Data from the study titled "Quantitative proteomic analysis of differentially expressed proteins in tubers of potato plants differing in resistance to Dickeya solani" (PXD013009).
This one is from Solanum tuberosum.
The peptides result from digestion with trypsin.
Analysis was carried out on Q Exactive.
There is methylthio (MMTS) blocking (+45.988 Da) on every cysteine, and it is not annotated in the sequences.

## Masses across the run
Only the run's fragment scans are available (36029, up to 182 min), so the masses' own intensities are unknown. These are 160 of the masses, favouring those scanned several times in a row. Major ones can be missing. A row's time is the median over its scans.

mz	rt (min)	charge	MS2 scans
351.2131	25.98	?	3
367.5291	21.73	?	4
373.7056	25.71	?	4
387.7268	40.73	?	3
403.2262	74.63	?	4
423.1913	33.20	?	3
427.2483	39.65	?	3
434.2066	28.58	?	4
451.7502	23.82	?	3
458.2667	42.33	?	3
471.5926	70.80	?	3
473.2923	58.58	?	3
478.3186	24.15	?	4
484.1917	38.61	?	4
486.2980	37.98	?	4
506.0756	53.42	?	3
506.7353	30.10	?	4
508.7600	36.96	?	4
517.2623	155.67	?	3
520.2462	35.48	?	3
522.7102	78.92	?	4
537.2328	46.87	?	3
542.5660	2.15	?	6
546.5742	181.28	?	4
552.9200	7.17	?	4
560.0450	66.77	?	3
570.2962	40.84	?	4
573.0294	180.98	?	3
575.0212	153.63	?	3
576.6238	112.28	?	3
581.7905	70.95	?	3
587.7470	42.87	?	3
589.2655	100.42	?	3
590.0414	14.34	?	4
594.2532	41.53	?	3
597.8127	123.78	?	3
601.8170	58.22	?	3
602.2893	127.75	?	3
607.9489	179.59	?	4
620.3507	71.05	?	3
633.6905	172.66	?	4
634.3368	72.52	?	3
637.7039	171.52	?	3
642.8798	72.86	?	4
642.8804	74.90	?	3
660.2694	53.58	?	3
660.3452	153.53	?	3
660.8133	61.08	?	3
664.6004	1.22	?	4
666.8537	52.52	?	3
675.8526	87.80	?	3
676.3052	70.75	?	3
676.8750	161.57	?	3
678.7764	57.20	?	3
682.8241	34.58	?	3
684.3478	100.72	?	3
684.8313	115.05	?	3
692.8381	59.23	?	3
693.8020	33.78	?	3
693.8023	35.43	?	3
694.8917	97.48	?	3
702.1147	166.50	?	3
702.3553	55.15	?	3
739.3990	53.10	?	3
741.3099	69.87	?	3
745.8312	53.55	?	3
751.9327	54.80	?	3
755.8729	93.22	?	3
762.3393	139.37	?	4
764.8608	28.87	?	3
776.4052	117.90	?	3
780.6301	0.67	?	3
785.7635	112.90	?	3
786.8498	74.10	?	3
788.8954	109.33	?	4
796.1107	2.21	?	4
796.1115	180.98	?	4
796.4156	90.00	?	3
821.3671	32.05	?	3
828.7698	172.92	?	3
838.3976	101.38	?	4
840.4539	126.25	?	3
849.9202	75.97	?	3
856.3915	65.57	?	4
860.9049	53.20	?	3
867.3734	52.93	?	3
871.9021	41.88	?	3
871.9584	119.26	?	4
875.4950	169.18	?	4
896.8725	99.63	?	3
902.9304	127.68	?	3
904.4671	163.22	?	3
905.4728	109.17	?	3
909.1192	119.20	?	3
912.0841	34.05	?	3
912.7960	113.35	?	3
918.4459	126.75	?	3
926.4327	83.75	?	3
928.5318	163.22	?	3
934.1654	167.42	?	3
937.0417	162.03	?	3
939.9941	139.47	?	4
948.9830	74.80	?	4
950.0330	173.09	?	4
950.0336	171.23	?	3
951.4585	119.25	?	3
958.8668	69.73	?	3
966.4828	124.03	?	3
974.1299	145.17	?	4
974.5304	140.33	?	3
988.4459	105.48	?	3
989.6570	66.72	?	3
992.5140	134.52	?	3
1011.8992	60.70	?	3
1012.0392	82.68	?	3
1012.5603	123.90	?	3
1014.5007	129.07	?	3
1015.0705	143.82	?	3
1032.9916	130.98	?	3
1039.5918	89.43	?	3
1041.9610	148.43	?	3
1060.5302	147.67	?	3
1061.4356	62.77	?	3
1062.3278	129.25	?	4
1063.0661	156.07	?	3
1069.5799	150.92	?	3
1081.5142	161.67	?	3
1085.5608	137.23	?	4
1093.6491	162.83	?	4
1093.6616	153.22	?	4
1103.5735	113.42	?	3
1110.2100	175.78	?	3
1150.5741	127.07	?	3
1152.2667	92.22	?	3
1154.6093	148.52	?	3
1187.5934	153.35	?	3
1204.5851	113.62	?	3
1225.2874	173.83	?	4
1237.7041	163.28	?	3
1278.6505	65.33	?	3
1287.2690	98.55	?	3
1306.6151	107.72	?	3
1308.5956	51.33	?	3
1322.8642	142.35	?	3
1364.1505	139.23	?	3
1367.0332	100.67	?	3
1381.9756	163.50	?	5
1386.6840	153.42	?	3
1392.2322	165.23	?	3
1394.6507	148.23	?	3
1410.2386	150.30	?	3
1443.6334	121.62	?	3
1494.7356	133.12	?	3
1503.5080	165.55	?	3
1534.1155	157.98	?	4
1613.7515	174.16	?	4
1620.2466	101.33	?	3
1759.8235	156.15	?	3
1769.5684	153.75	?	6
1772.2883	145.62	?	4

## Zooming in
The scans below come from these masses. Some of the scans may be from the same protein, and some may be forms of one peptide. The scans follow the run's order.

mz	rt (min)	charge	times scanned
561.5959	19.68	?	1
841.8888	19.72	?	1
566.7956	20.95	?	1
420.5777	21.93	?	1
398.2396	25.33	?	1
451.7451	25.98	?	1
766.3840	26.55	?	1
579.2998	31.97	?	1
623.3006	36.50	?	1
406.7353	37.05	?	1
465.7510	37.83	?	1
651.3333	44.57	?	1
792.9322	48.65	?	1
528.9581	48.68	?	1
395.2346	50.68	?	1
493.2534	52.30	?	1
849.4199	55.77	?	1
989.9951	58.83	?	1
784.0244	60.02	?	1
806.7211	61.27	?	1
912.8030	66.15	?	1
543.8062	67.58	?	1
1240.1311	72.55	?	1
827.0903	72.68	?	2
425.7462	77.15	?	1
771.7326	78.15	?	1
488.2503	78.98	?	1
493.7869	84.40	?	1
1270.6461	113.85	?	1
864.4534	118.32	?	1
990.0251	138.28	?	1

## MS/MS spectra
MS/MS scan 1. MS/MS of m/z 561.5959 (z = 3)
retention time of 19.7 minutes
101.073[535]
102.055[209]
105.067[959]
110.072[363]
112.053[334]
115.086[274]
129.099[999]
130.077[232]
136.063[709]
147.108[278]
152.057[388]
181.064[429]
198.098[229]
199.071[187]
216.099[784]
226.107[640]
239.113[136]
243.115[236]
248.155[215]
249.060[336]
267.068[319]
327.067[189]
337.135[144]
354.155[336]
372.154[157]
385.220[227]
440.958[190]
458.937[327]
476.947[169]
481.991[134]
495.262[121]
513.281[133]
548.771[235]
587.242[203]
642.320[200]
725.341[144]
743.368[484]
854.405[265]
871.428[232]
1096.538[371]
ID: SQQNEPQQTEQHTK - 0.99
Peaks accounted for: E immonium (102.055) | H immonium (110.072) | b2-NH3 (199.071) | b2 (216.099) | internal-QNE (372.154) | y3 (385.220) | y4-H2O (495.262) | y4 (513.281) | y9^2 (548.771) | b5 (587.242) | y5 (642.320) | y12-H2O^2 (725.341) | y6 (743.368) | y7-NH3 (854.405) | y7 (871.428) | y9 (1096.538)

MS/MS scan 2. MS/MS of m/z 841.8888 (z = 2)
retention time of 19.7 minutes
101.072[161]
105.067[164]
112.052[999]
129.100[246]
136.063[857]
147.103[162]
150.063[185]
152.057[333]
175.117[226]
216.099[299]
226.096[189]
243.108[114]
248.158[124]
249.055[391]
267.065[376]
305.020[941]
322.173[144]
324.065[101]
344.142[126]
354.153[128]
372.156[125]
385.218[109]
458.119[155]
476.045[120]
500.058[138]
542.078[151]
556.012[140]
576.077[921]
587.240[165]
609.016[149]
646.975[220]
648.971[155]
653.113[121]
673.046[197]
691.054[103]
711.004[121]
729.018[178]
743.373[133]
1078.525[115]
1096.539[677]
The same neutral mass as scan 1, in a different charge state and at about the same time. The peaks in common include scan 1's b2, b5, y3, y6 and y9.
ID: SQQNEPQQTEQHTK - 0.90
Peaks accounted for: Q immonium (101.072) | b2 (216.099) | y2 (248.158) | y3 (385.218) | b5 (587.240) | y6 (743.373) | y9-H2O (1078.525) | y9 (1096.539)

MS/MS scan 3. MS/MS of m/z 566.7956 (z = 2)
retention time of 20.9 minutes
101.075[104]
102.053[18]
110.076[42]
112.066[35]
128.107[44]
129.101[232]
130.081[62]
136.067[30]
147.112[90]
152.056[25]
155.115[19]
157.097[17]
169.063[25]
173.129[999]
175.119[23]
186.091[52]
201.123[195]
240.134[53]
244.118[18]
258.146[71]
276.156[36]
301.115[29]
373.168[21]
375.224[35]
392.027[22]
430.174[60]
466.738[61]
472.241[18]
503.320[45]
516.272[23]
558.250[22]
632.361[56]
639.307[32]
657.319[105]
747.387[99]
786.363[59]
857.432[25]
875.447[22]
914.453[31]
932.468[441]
ID: TVGQDEKVEK - 0.99
Peaks accounted for: y1-H2O (129.101) | y1 (147.112) | internal-VG (157.097) | a2 (173.129) | b2 (201.123) | b3-H2O (240.134) | b3 (258.146) | y2 (276.156) | internal-GQD (301.115) | y3 (375.224) | y8^2 (466.738) | internal-DEKV (472.241) | y4 (503.320) | y9^2 (516.272) | y5 (632.361) | y6 (747.387) | b8 (857.432) | y7 (875.447) | y8-H2O (914.453) | y8 (932.468)

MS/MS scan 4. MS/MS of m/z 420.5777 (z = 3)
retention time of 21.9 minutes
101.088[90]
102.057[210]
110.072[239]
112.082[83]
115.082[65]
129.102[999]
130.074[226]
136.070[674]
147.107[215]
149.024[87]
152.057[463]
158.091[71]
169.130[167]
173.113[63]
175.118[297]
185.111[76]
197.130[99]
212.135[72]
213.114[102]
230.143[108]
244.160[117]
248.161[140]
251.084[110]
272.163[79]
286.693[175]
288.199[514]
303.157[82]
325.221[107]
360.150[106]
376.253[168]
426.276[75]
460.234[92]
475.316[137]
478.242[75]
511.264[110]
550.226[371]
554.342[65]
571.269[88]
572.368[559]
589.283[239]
ID: KTTEEVPVKTK - 0.99
Peaks accounted for: y1-H2O (129.102) | b2-H2O (212.135) | y2 (248.161) | y5^2 (286.693) | internal-PVK (325.221) | y3 (376.253) | b4 (460.234) | y4 (475.316) | b5-H2O (571.269) | y5 (572.368) | b5 (589.283)

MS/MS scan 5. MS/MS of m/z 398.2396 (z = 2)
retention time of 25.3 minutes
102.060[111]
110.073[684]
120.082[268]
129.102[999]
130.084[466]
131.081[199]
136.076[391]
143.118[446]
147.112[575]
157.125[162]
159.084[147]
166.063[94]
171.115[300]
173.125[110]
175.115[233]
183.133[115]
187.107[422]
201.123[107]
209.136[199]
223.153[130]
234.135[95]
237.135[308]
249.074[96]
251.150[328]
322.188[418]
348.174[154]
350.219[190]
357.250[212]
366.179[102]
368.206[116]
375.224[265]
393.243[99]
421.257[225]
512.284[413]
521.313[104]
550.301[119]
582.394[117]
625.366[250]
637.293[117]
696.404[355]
ID: VAIHVEK - 0.98
Peaks accounted for: H immonium (110.073) | y1-H2O (129.102) | y1-NH3 (130.084) | a2 (143.118) | y1 (147.112) | b2 (171.115) | internal-AIH (322.188) | internal-IHV (350.219) | internal-HVE (366.179) | y3 (375.224) | b4 (421.257) | y4 (512.284) | y5 (625.366) | y6 (696.404)

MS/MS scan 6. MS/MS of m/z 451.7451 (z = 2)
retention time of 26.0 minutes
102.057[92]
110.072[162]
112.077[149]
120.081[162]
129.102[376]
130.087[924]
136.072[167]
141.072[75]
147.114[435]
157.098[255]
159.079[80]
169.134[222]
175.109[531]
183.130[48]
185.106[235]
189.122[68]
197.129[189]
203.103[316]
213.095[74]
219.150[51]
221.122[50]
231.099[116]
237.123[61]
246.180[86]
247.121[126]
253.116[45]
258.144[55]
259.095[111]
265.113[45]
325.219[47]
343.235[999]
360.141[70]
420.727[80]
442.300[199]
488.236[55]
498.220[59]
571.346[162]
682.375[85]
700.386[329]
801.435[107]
ID: TTEEVPVK - 0.99
Peaks accounted for: y1-H2O (129.102) | y1-NH3 (130.087) | y1 (147.114) | internal-VP-CO (169.134) | a2 (175.109) | internal-VP (197.129) | b2 (203.103) | internal-TE (231.099) | y2 (246.180) | internal-EE (259.095) | y3 (343.235) | internal-TEE (360.141) | y4 (442.300) | y5 (571.346) | y6-H2O (682.375) | y6 (700.386) | y7 (801.435)

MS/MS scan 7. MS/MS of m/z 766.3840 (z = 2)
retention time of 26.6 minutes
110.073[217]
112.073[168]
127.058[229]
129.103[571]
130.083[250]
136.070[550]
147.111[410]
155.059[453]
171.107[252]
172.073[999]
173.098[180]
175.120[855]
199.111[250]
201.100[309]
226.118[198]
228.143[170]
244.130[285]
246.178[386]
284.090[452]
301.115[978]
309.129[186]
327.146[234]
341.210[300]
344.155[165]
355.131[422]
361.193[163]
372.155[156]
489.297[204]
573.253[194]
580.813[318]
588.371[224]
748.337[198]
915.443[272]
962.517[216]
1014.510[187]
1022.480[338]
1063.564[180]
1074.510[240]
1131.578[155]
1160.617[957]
ID: GNEAPTSTADVKDVK - 0.99
Peaks accounted for: y1-H2O (129.103) | y1 (147.111) | b2 (172.073) | internal-KD (244.130) | y2 (246.178) | b3-NH3 (284.090) | b3 (301.115) | a4 (344.155) | b4 (372.155) | internal-PTSTAD (573.253) | y11^2 (580.813) | y5 (588.371) | y9 (962.517) | y10 (1063.564) | y11 (1160.617)

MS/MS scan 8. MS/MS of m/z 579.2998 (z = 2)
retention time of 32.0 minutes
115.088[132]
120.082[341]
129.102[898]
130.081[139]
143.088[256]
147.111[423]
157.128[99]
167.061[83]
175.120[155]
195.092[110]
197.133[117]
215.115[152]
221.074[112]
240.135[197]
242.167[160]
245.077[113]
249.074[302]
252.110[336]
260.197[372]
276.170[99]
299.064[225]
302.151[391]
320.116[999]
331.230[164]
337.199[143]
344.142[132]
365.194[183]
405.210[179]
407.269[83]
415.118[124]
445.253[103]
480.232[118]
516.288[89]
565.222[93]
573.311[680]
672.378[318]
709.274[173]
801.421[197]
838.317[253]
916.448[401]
ID: AAVDEVGAAAQR - 0.99
Peaks accounted for: a2 (115.088) | y1 (175.120) | y4 (445.253) | y5 (516.288) | y6 (573.311) | y7 (672.378) | y8 (801.421) | y9 (916.448)

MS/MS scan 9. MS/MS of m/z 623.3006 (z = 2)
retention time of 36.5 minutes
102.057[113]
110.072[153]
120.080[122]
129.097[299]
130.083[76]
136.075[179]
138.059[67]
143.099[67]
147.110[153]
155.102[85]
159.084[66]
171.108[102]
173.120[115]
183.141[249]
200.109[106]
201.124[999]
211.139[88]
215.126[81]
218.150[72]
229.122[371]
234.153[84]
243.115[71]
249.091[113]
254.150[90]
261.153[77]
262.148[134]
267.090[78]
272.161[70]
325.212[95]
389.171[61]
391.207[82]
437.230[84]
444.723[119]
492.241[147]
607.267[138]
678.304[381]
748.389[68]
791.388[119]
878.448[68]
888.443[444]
ID: DIEPIADNGSSK - 0.99
Peaks accounted for: y1 (147.110) | a2 (201.124) | b2 (229.122) | y9^2 (444.723) | y5 (492.241) | y6 (607.267) | y7 (678.304) | y8 (791.388) | y9 (888.443)

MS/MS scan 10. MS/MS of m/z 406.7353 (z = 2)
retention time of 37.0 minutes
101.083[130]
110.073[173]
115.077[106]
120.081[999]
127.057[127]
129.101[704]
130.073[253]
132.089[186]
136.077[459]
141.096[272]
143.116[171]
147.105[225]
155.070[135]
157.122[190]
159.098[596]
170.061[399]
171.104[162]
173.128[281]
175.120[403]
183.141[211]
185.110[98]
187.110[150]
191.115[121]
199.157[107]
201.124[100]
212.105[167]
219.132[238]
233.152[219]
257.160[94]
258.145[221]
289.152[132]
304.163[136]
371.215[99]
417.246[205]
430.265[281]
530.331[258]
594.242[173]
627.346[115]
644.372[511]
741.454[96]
ID: APNLIER - 0.99
Peaks accounted for: y1 (175.120) | y4-NH3^2 (257.160) | y2 (304.163) | y6^2 (371.215) | y3 (417.246) | y4 (530.331) | y5-NH3 (627.346) | y5 (644.372)

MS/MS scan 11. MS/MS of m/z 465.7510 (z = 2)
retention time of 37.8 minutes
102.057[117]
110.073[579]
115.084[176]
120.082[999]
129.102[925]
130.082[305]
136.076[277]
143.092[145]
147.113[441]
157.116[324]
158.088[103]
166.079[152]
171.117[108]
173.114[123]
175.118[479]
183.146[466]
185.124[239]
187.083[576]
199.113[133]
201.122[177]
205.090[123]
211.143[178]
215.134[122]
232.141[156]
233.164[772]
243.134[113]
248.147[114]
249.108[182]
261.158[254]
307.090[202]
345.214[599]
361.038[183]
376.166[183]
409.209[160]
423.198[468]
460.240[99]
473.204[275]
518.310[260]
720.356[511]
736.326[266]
ID: LPPYDPTK - 0.90
Peaks accounted for: y1-H2O (129.102) | Y immonium (136.076) | y1 (147.113) | a2 (183.146) | b2 (211.143) | y3 (345.214) | y7^2 (409.209) | y4 (460.240) | internal-PPYD (473.204) | y6 (720.356)

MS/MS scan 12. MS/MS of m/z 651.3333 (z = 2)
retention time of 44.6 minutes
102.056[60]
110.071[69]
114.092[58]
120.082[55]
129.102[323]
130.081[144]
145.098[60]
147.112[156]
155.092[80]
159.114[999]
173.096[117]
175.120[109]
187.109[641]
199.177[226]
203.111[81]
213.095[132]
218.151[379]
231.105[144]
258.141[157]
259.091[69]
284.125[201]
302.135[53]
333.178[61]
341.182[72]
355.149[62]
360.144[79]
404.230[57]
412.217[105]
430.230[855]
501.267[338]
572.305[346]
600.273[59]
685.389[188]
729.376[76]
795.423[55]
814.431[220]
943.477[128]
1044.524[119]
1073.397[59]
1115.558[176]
ID: SVATEELAAPDAK - 0.99
Peaks accounted for: E immonium (102.056) | y1-H2O (129.102) | y1 (147.112) | a2 (159.114) | b2 (187.109) | y2 (218.151) | b3 (258.141) | internal-EE (259.091) | internal-APD (284.125) | internal-ATE (302.135) | y3 (333.178) | b4-H2O (341.182) | y4-H2O (412.217) | y4 (430.230) | y5 (501.267) | y6 (572.305) | y7 (685.389) | y8 (814.431) | y9 (943.477) | y10 (1044.524) | y11 (1115.558)

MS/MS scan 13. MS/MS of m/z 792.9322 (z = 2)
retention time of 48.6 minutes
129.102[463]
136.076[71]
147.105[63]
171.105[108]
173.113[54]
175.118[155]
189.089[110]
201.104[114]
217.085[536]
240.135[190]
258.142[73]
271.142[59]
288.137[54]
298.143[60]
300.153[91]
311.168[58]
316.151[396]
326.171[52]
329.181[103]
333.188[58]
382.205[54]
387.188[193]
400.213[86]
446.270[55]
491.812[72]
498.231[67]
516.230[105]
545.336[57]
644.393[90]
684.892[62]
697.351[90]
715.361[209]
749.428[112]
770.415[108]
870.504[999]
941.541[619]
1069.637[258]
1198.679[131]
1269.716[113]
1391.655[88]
ID: SEVAEKAPEVVIASR - 0.99
Peaks accounted for: y1 (175.118) | a2 (189.089) | b2 (217.085) | internal-EK-H2O (240.135) | internal-EK (258.142) | b3-H2O (298.143) | internal-EVA (300.153) | internal-AEK-H2O (311.168) | b3 (316.151) | internal-PEV (326.171) | internal-AEK (329.181) | y3 (333.188) | b4 (387.188) | y4 (446.270) | b5 (516.230) | y5 (545.336) | y13^2 (684.892) | b7-H2O (697.351) | b7 (715.361) | y8 (870.504) | y9 (941.541) | y10 (1069.637) | y11 (1198.679) | y12 (1269.716)

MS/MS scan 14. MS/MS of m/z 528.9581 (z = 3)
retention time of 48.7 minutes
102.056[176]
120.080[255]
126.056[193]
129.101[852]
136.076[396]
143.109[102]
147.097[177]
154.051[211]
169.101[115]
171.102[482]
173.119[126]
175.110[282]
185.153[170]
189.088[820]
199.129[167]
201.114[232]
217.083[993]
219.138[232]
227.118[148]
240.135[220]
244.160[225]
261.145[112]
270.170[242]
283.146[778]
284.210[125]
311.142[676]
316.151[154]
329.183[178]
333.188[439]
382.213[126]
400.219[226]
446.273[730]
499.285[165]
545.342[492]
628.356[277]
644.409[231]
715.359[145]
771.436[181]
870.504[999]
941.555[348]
Same neutral mass as scan 13, at another charge and at about the same time. Recurring here: scan 13's b2, b3, b7, y3, y4, y5 and y8.
ID: SEVAEKAPEVVIASR - 0.99
Peaks accounted for: E immonium (102.056) | a2 (189.088) | b2 (217.083) | b3 (316.151) | internal-AEK (329.183) | y3 (333.188) | internal-AEKA (400.219) | y4 (446.273) | y5 (545.342) | y6 (644.409) | b7 (715.359) | y8 (870.504)

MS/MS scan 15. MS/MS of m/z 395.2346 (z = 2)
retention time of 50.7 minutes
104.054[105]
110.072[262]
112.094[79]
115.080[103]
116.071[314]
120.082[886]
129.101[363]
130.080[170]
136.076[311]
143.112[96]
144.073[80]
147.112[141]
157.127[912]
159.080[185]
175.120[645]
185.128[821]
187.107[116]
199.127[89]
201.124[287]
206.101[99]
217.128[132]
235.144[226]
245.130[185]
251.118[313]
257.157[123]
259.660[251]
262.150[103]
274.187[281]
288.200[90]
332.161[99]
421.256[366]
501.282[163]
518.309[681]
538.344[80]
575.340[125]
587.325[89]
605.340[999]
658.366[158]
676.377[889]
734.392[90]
ID: IASPFVR - 0.99
Peaks accounted for: F immonium (120.082) | y1 (175.120) | b2 (185.128) | internal-PF (245.130) | y2-NH3 (257.157) | y4^2 (259.660) | y2 (274.187) | internal-SPF (332.161) | y3 (421.256) | y4-NH3 (501.282) | y4 (518.309) | y5-H2O (587.325) | y5 (605.340) | y6-H2O (658.366) | y6 (676.377)

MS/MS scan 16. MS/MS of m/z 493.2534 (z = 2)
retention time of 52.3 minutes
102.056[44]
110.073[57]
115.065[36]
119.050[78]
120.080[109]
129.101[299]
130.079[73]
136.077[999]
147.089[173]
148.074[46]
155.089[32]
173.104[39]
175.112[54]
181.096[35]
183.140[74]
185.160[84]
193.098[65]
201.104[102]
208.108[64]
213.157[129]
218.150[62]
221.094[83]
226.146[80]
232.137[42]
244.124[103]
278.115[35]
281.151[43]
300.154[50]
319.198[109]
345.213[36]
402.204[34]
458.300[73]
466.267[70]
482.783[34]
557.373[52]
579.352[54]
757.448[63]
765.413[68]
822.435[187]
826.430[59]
ID: YGGELFTAK - 0.99
Peaks accounted for: E immonium (102.056) | F immonium (120.080) | y1-H2O (129.101) | Y immonium (136.077) | a2 (193.098) | y2 (218.150) | b2 (221.094) | b3 (278.115) | internal-GEL (300.154) | y3 (319.198) | y4 (466.267) | y5 (579.352) | y7 (765.413) | y8 (822.435)

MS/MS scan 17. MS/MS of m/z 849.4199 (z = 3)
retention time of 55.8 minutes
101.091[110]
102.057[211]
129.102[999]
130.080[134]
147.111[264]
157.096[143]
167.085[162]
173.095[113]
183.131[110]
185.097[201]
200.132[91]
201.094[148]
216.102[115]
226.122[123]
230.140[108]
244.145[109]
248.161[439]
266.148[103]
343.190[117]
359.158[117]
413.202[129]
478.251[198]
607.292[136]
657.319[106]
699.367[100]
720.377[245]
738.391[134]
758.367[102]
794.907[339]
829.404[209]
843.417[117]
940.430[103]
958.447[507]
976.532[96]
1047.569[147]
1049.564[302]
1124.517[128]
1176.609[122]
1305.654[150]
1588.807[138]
ID: KVDENATAEPSVEEAQKLETETK - 0.99
Peaks accounted for: y1-H2O (129.102) | y1 (147.111) | y2 (248.161) | internal-EPSV (413.202) | y4 (478.251) | y5 (607.292) | b6 (657.319) | y6 (720.377) | b7 (758.367) | y14^2 (794.907) | b8 (829.404) | parent-H2O^3 (843.417) | b9-H2O (940.430) | b9 (958.447) | y8 (976.532) | y9 (1047.569) | b11-H2O (1124.517) | y10 (1176.609) | y11 (1305.654) | y14 (1588.807)

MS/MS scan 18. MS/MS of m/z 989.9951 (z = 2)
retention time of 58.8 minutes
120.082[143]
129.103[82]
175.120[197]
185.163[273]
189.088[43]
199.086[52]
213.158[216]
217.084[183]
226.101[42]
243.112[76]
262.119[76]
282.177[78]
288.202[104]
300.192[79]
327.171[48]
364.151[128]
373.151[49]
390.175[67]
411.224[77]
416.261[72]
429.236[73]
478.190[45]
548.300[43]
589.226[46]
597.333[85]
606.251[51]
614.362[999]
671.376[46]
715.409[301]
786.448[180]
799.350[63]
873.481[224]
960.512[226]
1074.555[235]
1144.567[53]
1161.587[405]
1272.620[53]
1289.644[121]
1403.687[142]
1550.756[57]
ID: LVSEFNQSNSSATPTQLR - 0.99
Peaks accounted for: F immonium (120.082) | y1 (175.120) | a2 (185.163) | internal-SE-CO (189.088) | b2 (213.158) | internal-SE (217.084) | internal-FN (262.119) | y2 (288.202) | b3 (300.192) | internal-SEF (364.151) | internal-FNQ (390.175) | b4-H2O (411.224) | y3 (416.261) | b4 (429.236) | internal-SEFN (478.190) | y5-NH3 (597.333) | y5 (614.362) | y6 (715.409) | y7 (786.448) | y8 (873.481) | y9 (960.512) | y10 (1074.555) | y11-NH3 (1144.567) | y11 (1161.587) | y12-NH3 (1272.620) | y12 (1289.644) | y13 (1403.687) | y14 (1550.756)

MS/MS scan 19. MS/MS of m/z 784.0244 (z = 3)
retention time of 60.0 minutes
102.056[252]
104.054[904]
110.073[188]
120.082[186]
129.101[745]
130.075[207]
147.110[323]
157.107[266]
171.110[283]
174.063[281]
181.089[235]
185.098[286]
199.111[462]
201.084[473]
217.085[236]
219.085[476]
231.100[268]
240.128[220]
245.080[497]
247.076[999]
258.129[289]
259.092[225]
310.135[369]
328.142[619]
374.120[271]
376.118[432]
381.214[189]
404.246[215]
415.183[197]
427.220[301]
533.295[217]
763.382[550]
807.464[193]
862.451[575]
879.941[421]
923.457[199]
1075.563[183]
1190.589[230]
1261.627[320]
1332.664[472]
ID: MDEESPTEVAADNVVTEEKEK - 0.99
Peaks accounted for: E immonium (102.056) | M immonium (104.054) | y1-H2O (129.101) | internal-TE (231.100) | b2 (247.076) | internal-EE (259.092) | internal-DEE (374.120) | b3 (376.118) | y3 (404.246) | internal-ESPT (415.183) | internal-PTEV (427.220) | y4 (533.295) | y6 (763.382) | y7 (862.451) | y16^2 (879.941) | y17^2 (923.457) | y9 (1075.563) | y10 (1190.589) | y11 (1261.627) | y12 (1332.664)

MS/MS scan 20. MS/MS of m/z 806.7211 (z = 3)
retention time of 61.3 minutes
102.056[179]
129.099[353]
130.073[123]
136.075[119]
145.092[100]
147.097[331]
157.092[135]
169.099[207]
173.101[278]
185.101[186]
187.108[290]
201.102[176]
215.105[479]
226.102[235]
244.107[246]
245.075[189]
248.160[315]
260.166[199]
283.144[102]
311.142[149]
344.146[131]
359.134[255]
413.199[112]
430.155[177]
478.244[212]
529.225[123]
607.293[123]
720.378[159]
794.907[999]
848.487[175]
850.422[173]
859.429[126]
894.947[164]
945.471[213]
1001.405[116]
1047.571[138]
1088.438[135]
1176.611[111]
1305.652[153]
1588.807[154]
Against scan 17, this peptide measures about 128.10 Da lighter. Recurring here: that scan's y2, y5, y6, y9, y10, y11, y14 and y14^2. Moved by the same mass: that scan's b6 to 529.225 (b5 here).
ID: VDENATAEPSVEEAQKLETETK - 0.99
Peaks accounted for: E immonium (102.056) | a2 (187.108) | b2 (215.105) | internal-DE (245.075) | y2 (248.160) | b3 (344.146) | internal-DENA (430.155) | b5 (529.225) | y5 (607.293) | y6 (720.378) | y14^2 (794.907) | y15-H2O^2 (850.422) | y15^2 (859.429) | y16^2 (894.947) | y17^2 (945.471) | y9 (1047.571) | y10 (1176.611) | y11 (1305.652) | y14 (1588.807)

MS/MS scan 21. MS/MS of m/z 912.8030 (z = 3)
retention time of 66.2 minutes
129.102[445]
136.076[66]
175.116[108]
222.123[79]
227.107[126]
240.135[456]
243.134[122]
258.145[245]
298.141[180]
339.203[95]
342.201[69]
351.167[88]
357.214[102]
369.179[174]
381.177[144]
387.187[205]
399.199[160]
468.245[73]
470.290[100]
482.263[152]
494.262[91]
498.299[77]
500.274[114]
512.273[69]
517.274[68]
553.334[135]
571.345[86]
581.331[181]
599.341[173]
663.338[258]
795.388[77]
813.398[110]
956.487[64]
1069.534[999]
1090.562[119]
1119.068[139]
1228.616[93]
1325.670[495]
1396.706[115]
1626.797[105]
ID: EKELVPEATITEAPPKEEVENVER - 0.90
Peaks accounted for: y1 (175.116) | b2-H2O (240.135) | internal-EL (243.134) | b2 (258.145) | internal-PEA (298.141) | internal-ELV (342.201) | b3-H2O (369.179) | b3 (387.187) | b4-H2O (482.263) | b4 (500.274) | internal-PEATI (512.273) | y4 (517.274) | a5 (571.345) | b5-H2O (581.331) | b5 (599.341) | y11^2 (663.338) | y17^2 (956.487) | y19^2 (1069.534) | y20^2 (1119.068) | y10 (1228.616) | y11 (1325.670) | y12 (1396.706) | y14 (1626.797)

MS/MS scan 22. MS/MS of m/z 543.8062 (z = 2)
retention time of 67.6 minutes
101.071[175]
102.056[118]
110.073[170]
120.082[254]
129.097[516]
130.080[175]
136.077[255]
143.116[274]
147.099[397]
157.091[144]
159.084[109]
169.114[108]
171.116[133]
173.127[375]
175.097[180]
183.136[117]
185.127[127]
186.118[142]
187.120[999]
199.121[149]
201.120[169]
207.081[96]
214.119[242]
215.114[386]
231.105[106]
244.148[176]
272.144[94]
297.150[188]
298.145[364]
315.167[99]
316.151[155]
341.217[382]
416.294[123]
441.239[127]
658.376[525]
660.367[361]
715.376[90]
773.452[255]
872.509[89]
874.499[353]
ID: DVTIPTIEAK - 0.90
Peaks accounted for: E immonium (102.056) | y2-NH3 (201.120) | b3-H2O (298.145) | b3 (316.151) | y6 (658.376) | y8 (872.509)

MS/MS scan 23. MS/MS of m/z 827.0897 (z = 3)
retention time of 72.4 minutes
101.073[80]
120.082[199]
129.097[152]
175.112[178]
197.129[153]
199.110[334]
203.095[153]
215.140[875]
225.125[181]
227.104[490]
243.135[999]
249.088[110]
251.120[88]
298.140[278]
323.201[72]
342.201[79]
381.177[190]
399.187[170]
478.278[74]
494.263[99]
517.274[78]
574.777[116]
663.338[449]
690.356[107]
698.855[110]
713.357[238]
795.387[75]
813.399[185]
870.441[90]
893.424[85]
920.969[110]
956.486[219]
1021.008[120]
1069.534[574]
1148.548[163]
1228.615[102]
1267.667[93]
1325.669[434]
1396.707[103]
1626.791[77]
Relative to scan 21, this peptide measures about 257.14 Da lighter. Shared peaks include scan 21's y4, y10, y11, y11^2, y12, y14, y17^2 and y19^2. Shifted by that mass: scan 21's b4 to 243.135 (b2 here), b5 to 342.201 (b3 here).
ID: ELVPEATITEAPPKEEVENVER - 0.99
Peaks accounted for: internal-VP (197.129) | internal-PE-CO (199.110) | a2 (215.140) | b2-H2O (225.125) | internal-PE (227.104) | b2 (243.135) | internal-PEA (298.140) | b3 (342.201) | internal-PEAT (399.187) | y4 (517.274) | y11^2 (663.338) | y12^2 (698.855) | y19^3 (713.357) | y15^2 (870.441) | y16^2 (920.969) | y17^2 (956.486) | y18^2 (1021.008) | y19^2 (1069.534) | y10 (1228.615) | y11 (1325.669) | y12 (1396.707) | y14 (1626.791)

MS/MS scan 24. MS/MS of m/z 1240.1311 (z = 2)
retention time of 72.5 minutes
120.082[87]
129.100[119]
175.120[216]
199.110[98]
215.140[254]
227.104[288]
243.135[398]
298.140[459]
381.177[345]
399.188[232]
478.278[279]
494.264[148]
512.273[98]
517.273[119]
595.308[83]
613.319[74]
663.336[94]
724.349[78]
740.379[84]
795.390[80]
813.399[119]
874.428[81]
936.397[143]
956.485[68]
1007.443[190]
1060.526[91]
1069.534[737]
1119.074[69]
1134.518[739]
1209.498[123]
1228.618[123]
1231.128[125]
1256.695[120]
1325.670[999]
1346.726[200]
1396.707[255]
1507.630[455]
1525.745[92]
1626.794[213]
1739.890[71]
The same neutral mass as scan 23, at another charge and at about the same time. The peaks in common include that scan's y4, y10, y11, y11^2, y12, y14, y17^2 and y19^2.
ID: ELVPEATITEAPPKEEVENVER - 0.99
Peaks accounted for: y1 (175.120) | internal-PE-CO (199.110) | a2 (215.140) | internal-PE (227.104) | b2 (243.135) | internal-PEA (298.140) | internal-PEAT (399.188) | internal-PEATI (512.273) | y4 (517.273) | internal-PEATIT (613.319) | y11^2 (663.336) | b7 (740.379) | y7 (874.428) | y17^2 (956.485) | y19-H2O^2 (1060.526) | y19^2 (1069.534) | y20^2 (1119.074) | y10 (1228.618) | parent-H2O^2 (1231.128) | y11 (1325.670) | y12 (1396.707) | y13 (1525.745) | y14 (1626.794) | y15 (1739.890)

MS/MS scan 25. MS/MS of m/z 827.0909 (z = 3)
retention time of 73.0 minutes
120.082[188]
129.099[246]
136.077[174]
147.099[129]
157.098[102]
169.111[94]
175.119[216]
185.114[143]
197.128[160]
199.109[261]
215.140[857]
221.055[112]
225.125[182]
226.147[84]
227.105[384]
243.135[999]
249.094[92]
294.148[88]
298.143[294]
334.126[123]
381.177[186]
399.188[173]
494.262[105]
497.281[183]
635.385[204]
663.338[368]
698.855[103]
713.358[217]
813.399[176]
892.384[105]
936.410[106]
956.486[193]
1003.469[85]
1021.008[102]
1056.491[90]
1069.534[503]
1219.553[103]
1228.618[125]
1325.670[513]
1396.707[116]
The same neutral mass as scan 24, at another charge and at about the same time. Recurring here: scan 24's b2, y1, y10, y11, y11^2, y12, y17^2 and y19^2.
ID: ELVPEATITEAPPKEEVENVER - 0.90
Peaks accounted for: y1 (175.119) | internal-VP (197.128) | internal-PE-CO (199.109) | a2 (215.140) | b2-H2O (225.125) | internal-PE (227.105) | b2 (243.135) | internal-PEAT (399.188) | y11^2 (663.338) | y12^2 (698.855) | y19^3 (713.358) | y17^2 (956.486) | y8 (1003.469) | y18^2 (1021.008) | y19^2 (1069.534) | y10 (1228.618) | y11 (1325.670) | y12 (1396.707)

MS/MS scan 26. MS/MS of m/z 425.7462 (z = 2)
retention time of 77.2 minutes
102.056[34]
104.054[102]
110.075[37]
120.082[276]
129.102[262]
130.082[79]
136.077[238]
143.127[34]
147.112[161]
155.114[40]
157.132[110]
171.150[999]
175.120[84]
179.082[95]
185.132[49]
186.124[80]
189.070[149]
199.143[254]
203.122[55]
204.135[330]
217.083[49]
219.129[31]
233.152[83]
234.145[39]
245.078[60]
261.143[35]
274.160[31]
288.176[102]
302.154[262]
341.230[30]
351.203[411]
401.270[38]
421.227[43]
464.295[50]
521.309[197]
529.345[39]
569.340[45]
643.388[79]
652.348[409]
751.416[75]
ID: VVMGLFGK - 0.99
Peaks accounted for: M immonium (104.054) | F immonium (120.082) | y1-H2O (129.102) | y1 (147.112) | a2 (171.150) | y2-H2O (186.124) | internal-MG (189.070) | b2 (199.143) | y2 (204.135) | internal-MGL (302.154) | y3 (351.203) | y4 (464.295) | y5 (521.309) | y6 (652.348) | y7 (751.416)

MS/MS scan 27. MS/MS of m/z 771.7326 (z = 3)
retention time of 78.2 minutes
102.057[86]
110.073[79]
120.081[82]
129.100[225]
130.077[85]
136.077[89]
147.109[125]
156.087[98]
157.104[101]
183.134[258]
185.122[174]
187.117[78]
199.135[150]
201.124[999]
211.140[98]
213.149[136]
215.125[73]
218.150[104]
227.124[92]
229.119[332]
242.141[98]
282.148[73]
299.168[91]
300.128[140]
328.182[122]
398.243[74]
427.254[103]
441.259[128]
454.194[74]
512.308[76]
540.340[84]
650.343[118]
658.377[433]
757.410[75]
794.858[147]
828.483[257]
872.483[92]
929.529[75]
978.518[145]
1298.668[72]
ID: DIEPIADNGSSKDVTIPTIEAK - 0.60
Peaks accounted for: a2 (201.124) | y2 (218.150) | b2 (229.119) | y6 (658.377) | y19^2 (978.518)

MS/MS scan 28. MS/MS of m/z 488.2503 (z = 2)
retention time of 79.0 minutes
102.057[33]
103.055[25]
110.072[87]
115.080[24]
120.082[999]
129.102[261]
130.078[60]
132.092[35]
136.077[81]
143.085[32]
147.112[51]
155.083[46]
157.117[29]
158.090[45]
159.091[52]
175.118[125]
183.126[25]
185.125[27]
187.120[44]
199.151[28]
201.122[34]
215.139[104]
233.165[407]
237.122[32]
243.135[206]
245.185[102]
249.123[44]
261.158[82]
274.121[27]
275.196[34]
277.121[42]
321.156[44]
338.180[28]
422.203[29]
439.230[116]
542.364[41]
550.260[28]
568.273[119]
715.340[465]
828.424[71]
ID: FLFETYR - 0.99
Peaks accounted for: F immonium (120.082) | Y immonium (136.077) | y1-NH3 (158.090) | y1 (175.118) | a2 (233.165) | b2 (261.158) | y2-NH3 (321.156) | y2 (338.180) | y3-NH3 (422.203) | y3 (439.230) | y4-H2O (550.260) | y4 (568.273) | y5 (715.340) | y6 (828.424)

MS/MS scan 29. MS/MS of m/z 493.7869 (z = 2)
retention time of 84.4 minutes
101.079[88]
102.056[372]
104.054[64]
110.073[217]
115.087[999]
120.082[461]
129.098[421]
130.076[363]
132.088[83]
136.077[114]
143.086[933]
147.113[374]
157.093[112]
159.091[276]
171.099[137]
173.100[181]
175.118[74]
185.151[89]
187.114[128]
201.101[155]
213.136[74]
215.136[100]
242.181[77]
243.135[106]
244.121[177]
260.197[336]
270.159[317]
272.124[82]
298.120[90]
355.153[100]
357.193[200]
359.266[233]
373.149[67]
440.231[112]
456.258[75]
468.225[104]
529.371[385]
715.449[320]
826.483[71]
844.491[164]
ID: AAEWGLVLK - 0.99
Peaks accounted for: E immonium (102.056) | a2 (115.087) | y1 (147.113) | W immonium (159.091) | y2 (260.197) | b3 (272.124) | internal-WGL (357.193) | y3 (359.266) | internal-EWG (373.149) | internal-WGLV (456.258) | y5 (529.371) | y6 (715.449) | y7-H2O (826.483) | y7 (844.491)

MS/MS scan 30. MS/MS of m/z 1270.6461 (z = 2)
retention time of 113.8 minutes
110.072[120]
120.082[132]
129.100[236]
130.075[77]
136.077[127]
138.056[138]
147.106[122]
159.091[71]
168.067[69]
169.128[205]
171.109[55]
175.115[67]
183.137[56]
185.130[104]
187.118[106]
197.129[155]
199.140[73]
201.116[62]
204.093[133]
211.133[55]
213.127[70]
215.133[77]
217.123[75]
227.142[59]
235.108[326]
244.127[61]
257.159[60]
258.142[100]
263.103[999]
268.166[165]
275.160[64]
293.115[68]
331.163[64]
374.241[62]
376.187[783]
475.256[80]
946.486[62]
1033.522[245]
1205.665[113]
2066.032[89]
ID: DFLVPVAWYEDGSRPGYTIVQK - 0.60
Peaks accounted for: F immonium (120.082) | Y immonium (136.077) | W immonium (159.091) | internal-VP (197.129) | a2 (235.108) | y2-NH3 (258.142) | b2 (263.103) | internal-PVA (268.166) | internal-YE (293.115) | y3 (374.241) | b3 (376.187) | b4 (475.256) | y18^2 (1033.522) | y11 (1205.665) | y18 (2066.032)

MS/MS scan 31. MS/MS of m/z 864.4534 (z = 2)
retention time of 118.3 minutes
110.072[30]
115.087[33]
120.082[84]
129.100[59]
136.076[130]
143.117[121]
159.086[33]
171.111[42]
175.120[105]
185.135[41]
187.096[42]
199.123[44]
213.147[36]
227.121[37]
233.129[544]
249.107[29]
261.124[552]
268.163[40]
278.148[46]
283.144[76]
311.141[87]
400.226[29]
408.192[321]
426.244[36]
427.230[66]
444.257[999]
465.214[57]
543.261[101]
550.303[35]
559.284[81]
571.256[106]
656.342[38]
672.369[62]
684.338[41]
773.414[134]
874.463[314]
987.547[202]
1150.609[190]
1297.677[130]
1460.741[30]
ID: GIPYFYLTTLDPTAR - 0.99
Peaks accounted for: F immonium (120.082) | Y immonium (136.076) | a2 (143.117) | b2 (171.111) | y1 (175.120) | internal-PY-CO (233.129) | internal-PY (261.124) | b3 (268.163) | internal-YF-CO (283.144) | internal-YF (311.141) | internal-PYF (408.192) | y4-H2O (426.244) | y4-NH3 (427.230) | y4 (444.257) | y5 (559.284) | internal-PYFY (571.256) | y6 (672.369) | internal-PYFYL (684.338) | y7 (773.414) | y8 (874.463) | y9 (987.547) | y10 (1150.609) | y11 (1297.677) | y12 (1460.741)

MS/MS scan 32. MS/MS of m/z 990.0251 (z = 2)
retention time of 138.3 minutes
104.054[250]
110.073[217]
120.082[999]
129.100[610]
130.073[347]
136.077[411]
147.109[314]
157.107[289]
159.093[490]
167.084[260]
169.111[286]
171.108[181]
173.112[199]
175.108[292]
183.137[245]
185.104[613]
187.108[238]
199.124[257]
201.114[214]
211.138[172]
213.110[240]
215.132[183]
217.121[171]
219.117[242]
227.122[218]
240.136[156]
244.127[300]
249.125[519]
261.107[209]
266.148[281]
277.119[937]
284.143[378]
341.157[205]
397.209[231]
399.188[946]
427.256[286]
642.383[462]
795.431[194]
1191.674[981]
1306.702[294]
ID: FELPSVDPSTTLLQYLR - 0.90
Peaks accounted for: F immonium (120.082) | Y immonium (136.077) | y1-H2O (157.107) | a2 (249.125) | b2 (277.119) | internal-PSVD (399.188) | y14^2 (795.431) | y10 (1191.674) | y11 (1306.702)

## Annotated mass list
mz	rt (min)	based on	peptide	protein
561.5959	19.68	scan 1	SQQNEPQQTEQHTK	Peripheral-type benzodiazepine receptor (M1D9X7)
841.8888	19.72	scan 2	SQQNEPQQTEQHTK	Peripheral-type benzodiazepine receptor (M1D9X7)
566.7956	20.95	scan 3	TVGQDEKVEK	GRIP and coiled-coil domain-containing protein (M1BJX6)
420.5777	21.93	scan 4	KTTEEVPVKTK	GRIP and coiled-coil domain-containing protein (M1BJX6)
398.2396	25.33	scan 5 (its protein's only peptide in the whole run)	VAIHVEK	Phytocyanin domain-containing protein (A0ABQ7WB87) (rests on one peptide)
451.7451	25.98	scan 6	TTEEVPVK	GRIP and coiled-coil domain-containing protein (M1BJX6)
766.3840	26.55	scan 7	GNEAPTSTADVKDVK	Uncharacterized protein (A0ABQ7UIH2)
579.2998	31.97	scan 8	AAVDEVGAAAQR	non-specific serine/threonine protein kinase (M1CDM5)
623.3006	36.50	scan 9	DIEPIADNGSSK	GRIP and coiled-coil domain-containing protein (M1BJX6)
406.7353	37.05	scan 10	APNLIER	Uncharacterized protein (A0ABQ7UIH2)
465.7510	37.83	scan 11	LPPYDPTK	Aldehyde oxidase (A0ABQ7WB72)
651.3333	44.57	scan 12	SVATEELAAPDAK	GRIP and coiled-coil domain-containing protein (M1BJX6)
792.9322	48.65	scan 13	SEVAEKAPEVVIASR	GRIP and coiled-coil domain-containing protein (M1BJX6)
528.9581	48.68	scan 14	SEVAEKAPEVVIASR	GRIP and coiled-coil domain-containing protein (M1BJX6)
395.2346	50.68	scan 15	IASPFVR	Aldehyde oxidase (A0ABQ7WB72)
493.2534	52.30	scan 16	YGGELFTAK	Homogentisate 1,2-dioxygenase (M1B8K1)
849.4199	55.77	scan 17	KVDENATAEPSVEEAQKLETETK	GRIP and coiled-coil domain-containing protein (M1BJX6)
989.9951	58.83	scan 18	LVSEFNQSNSSATPTQLR	Homogentisate 1,2-dioxygenase (M1B8K1)
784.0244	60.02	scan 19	MDEESPTEVAADNVVTEEKEK	GRIP and coiled-coil domain-containing protein (M1BJX6)
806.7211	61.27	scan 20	VDENATAEPSVEEAQKLETETK	GRIP and coiled-coil domain-containing protein (M1BJX6)
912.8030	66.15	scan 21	EKELVPEATITEAPPKEEVENVER	GRIP and coiled-coil domain-containing protein (M1BJX6)
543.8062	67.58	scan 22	DVTIPTIEAK	GRIP and coiled-coil domain-containing protein (M1BJX6)
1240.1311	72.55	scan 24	ELVPEATITEAPPKEEVENVER	GRIP and coiled-coil domain-containing protein (M1BJX6)
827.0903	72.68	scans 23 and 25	ELVPEATITEAPPKEEVENVER	GRIP and coiled-coil domain-containing protein (M1BJX6)
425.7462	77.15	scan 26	VVMGLFGK	Peptidyl-prolyl cis-trans isomerase (A0ABQ7UKL1)
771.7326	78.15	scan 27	DIEPIADNGSSKDVTIPTIEAK (uncertain)	GRIP and coiled-coil domain-containing protein (M1BJX6), if the peptide is right
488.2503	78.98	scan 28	FLFETYR	Aldehyde oxidase (A0ABQ7WB72)
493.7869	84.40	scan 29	AAEWGLVLK	non-specific serine/threonine protein kinase (M1CDM5)
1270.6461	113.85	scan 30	DFLVPVAWYEDGSRPGYTIVQK (uncertain)	Homogentisate 1,2-dioxygenase (M1B8K1), if the peptide is right
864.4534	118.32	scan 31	GIPYFYLTTLDPTAR	CREG-like beta-barrel domain-containing protein (A0ABQ7VUR6)
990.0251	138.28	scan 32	FELPSVDPSTTLLQYLR	Aldehyde oxidase (A0ABQ7WB72)

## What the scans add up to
- Scans 3, 4, 6, 9, 12, 13, 14, 17, 19, 20, 21, 22, 23, 24 and 25: 12 peptides of GRIP and coiled-coil domain-containing protein (LOC102604558, M1BJX6). These scans cover residues 564-606, 613-635, 640-676, 684-706 and 733-743 of its 781 residues. Scan 27 may belong here too.
- Scans 7 and 10: 2 peptides of Uncharacterized protein (KY290_028635, A0ABQ7UIH2). These scans cover residues 6-27 of its 87 residues.
- Scans 8 and 29: 2 peptides of non-specific serine/threonine protein kinase (LOC102603264, M1CDM5). These scans cover residues 114-134 of its 1021 residues.
- Scans 11, 15, 28 and 32: 4 peptides of Aldehyde oxidase (KY290_009398, A0ABQ7WB72). These scans cover residues 19-35, 207-214, 343-349 and 429-435 of its 1361 residues.
- Scans 16 and 18: 2 peptides of Homogentisate 1,2-dioxygenase (LOC102579798, M1B8K1). These scans cover residues 91-108 and 258-266 of its 463 residues. Scan 30 may belong here too.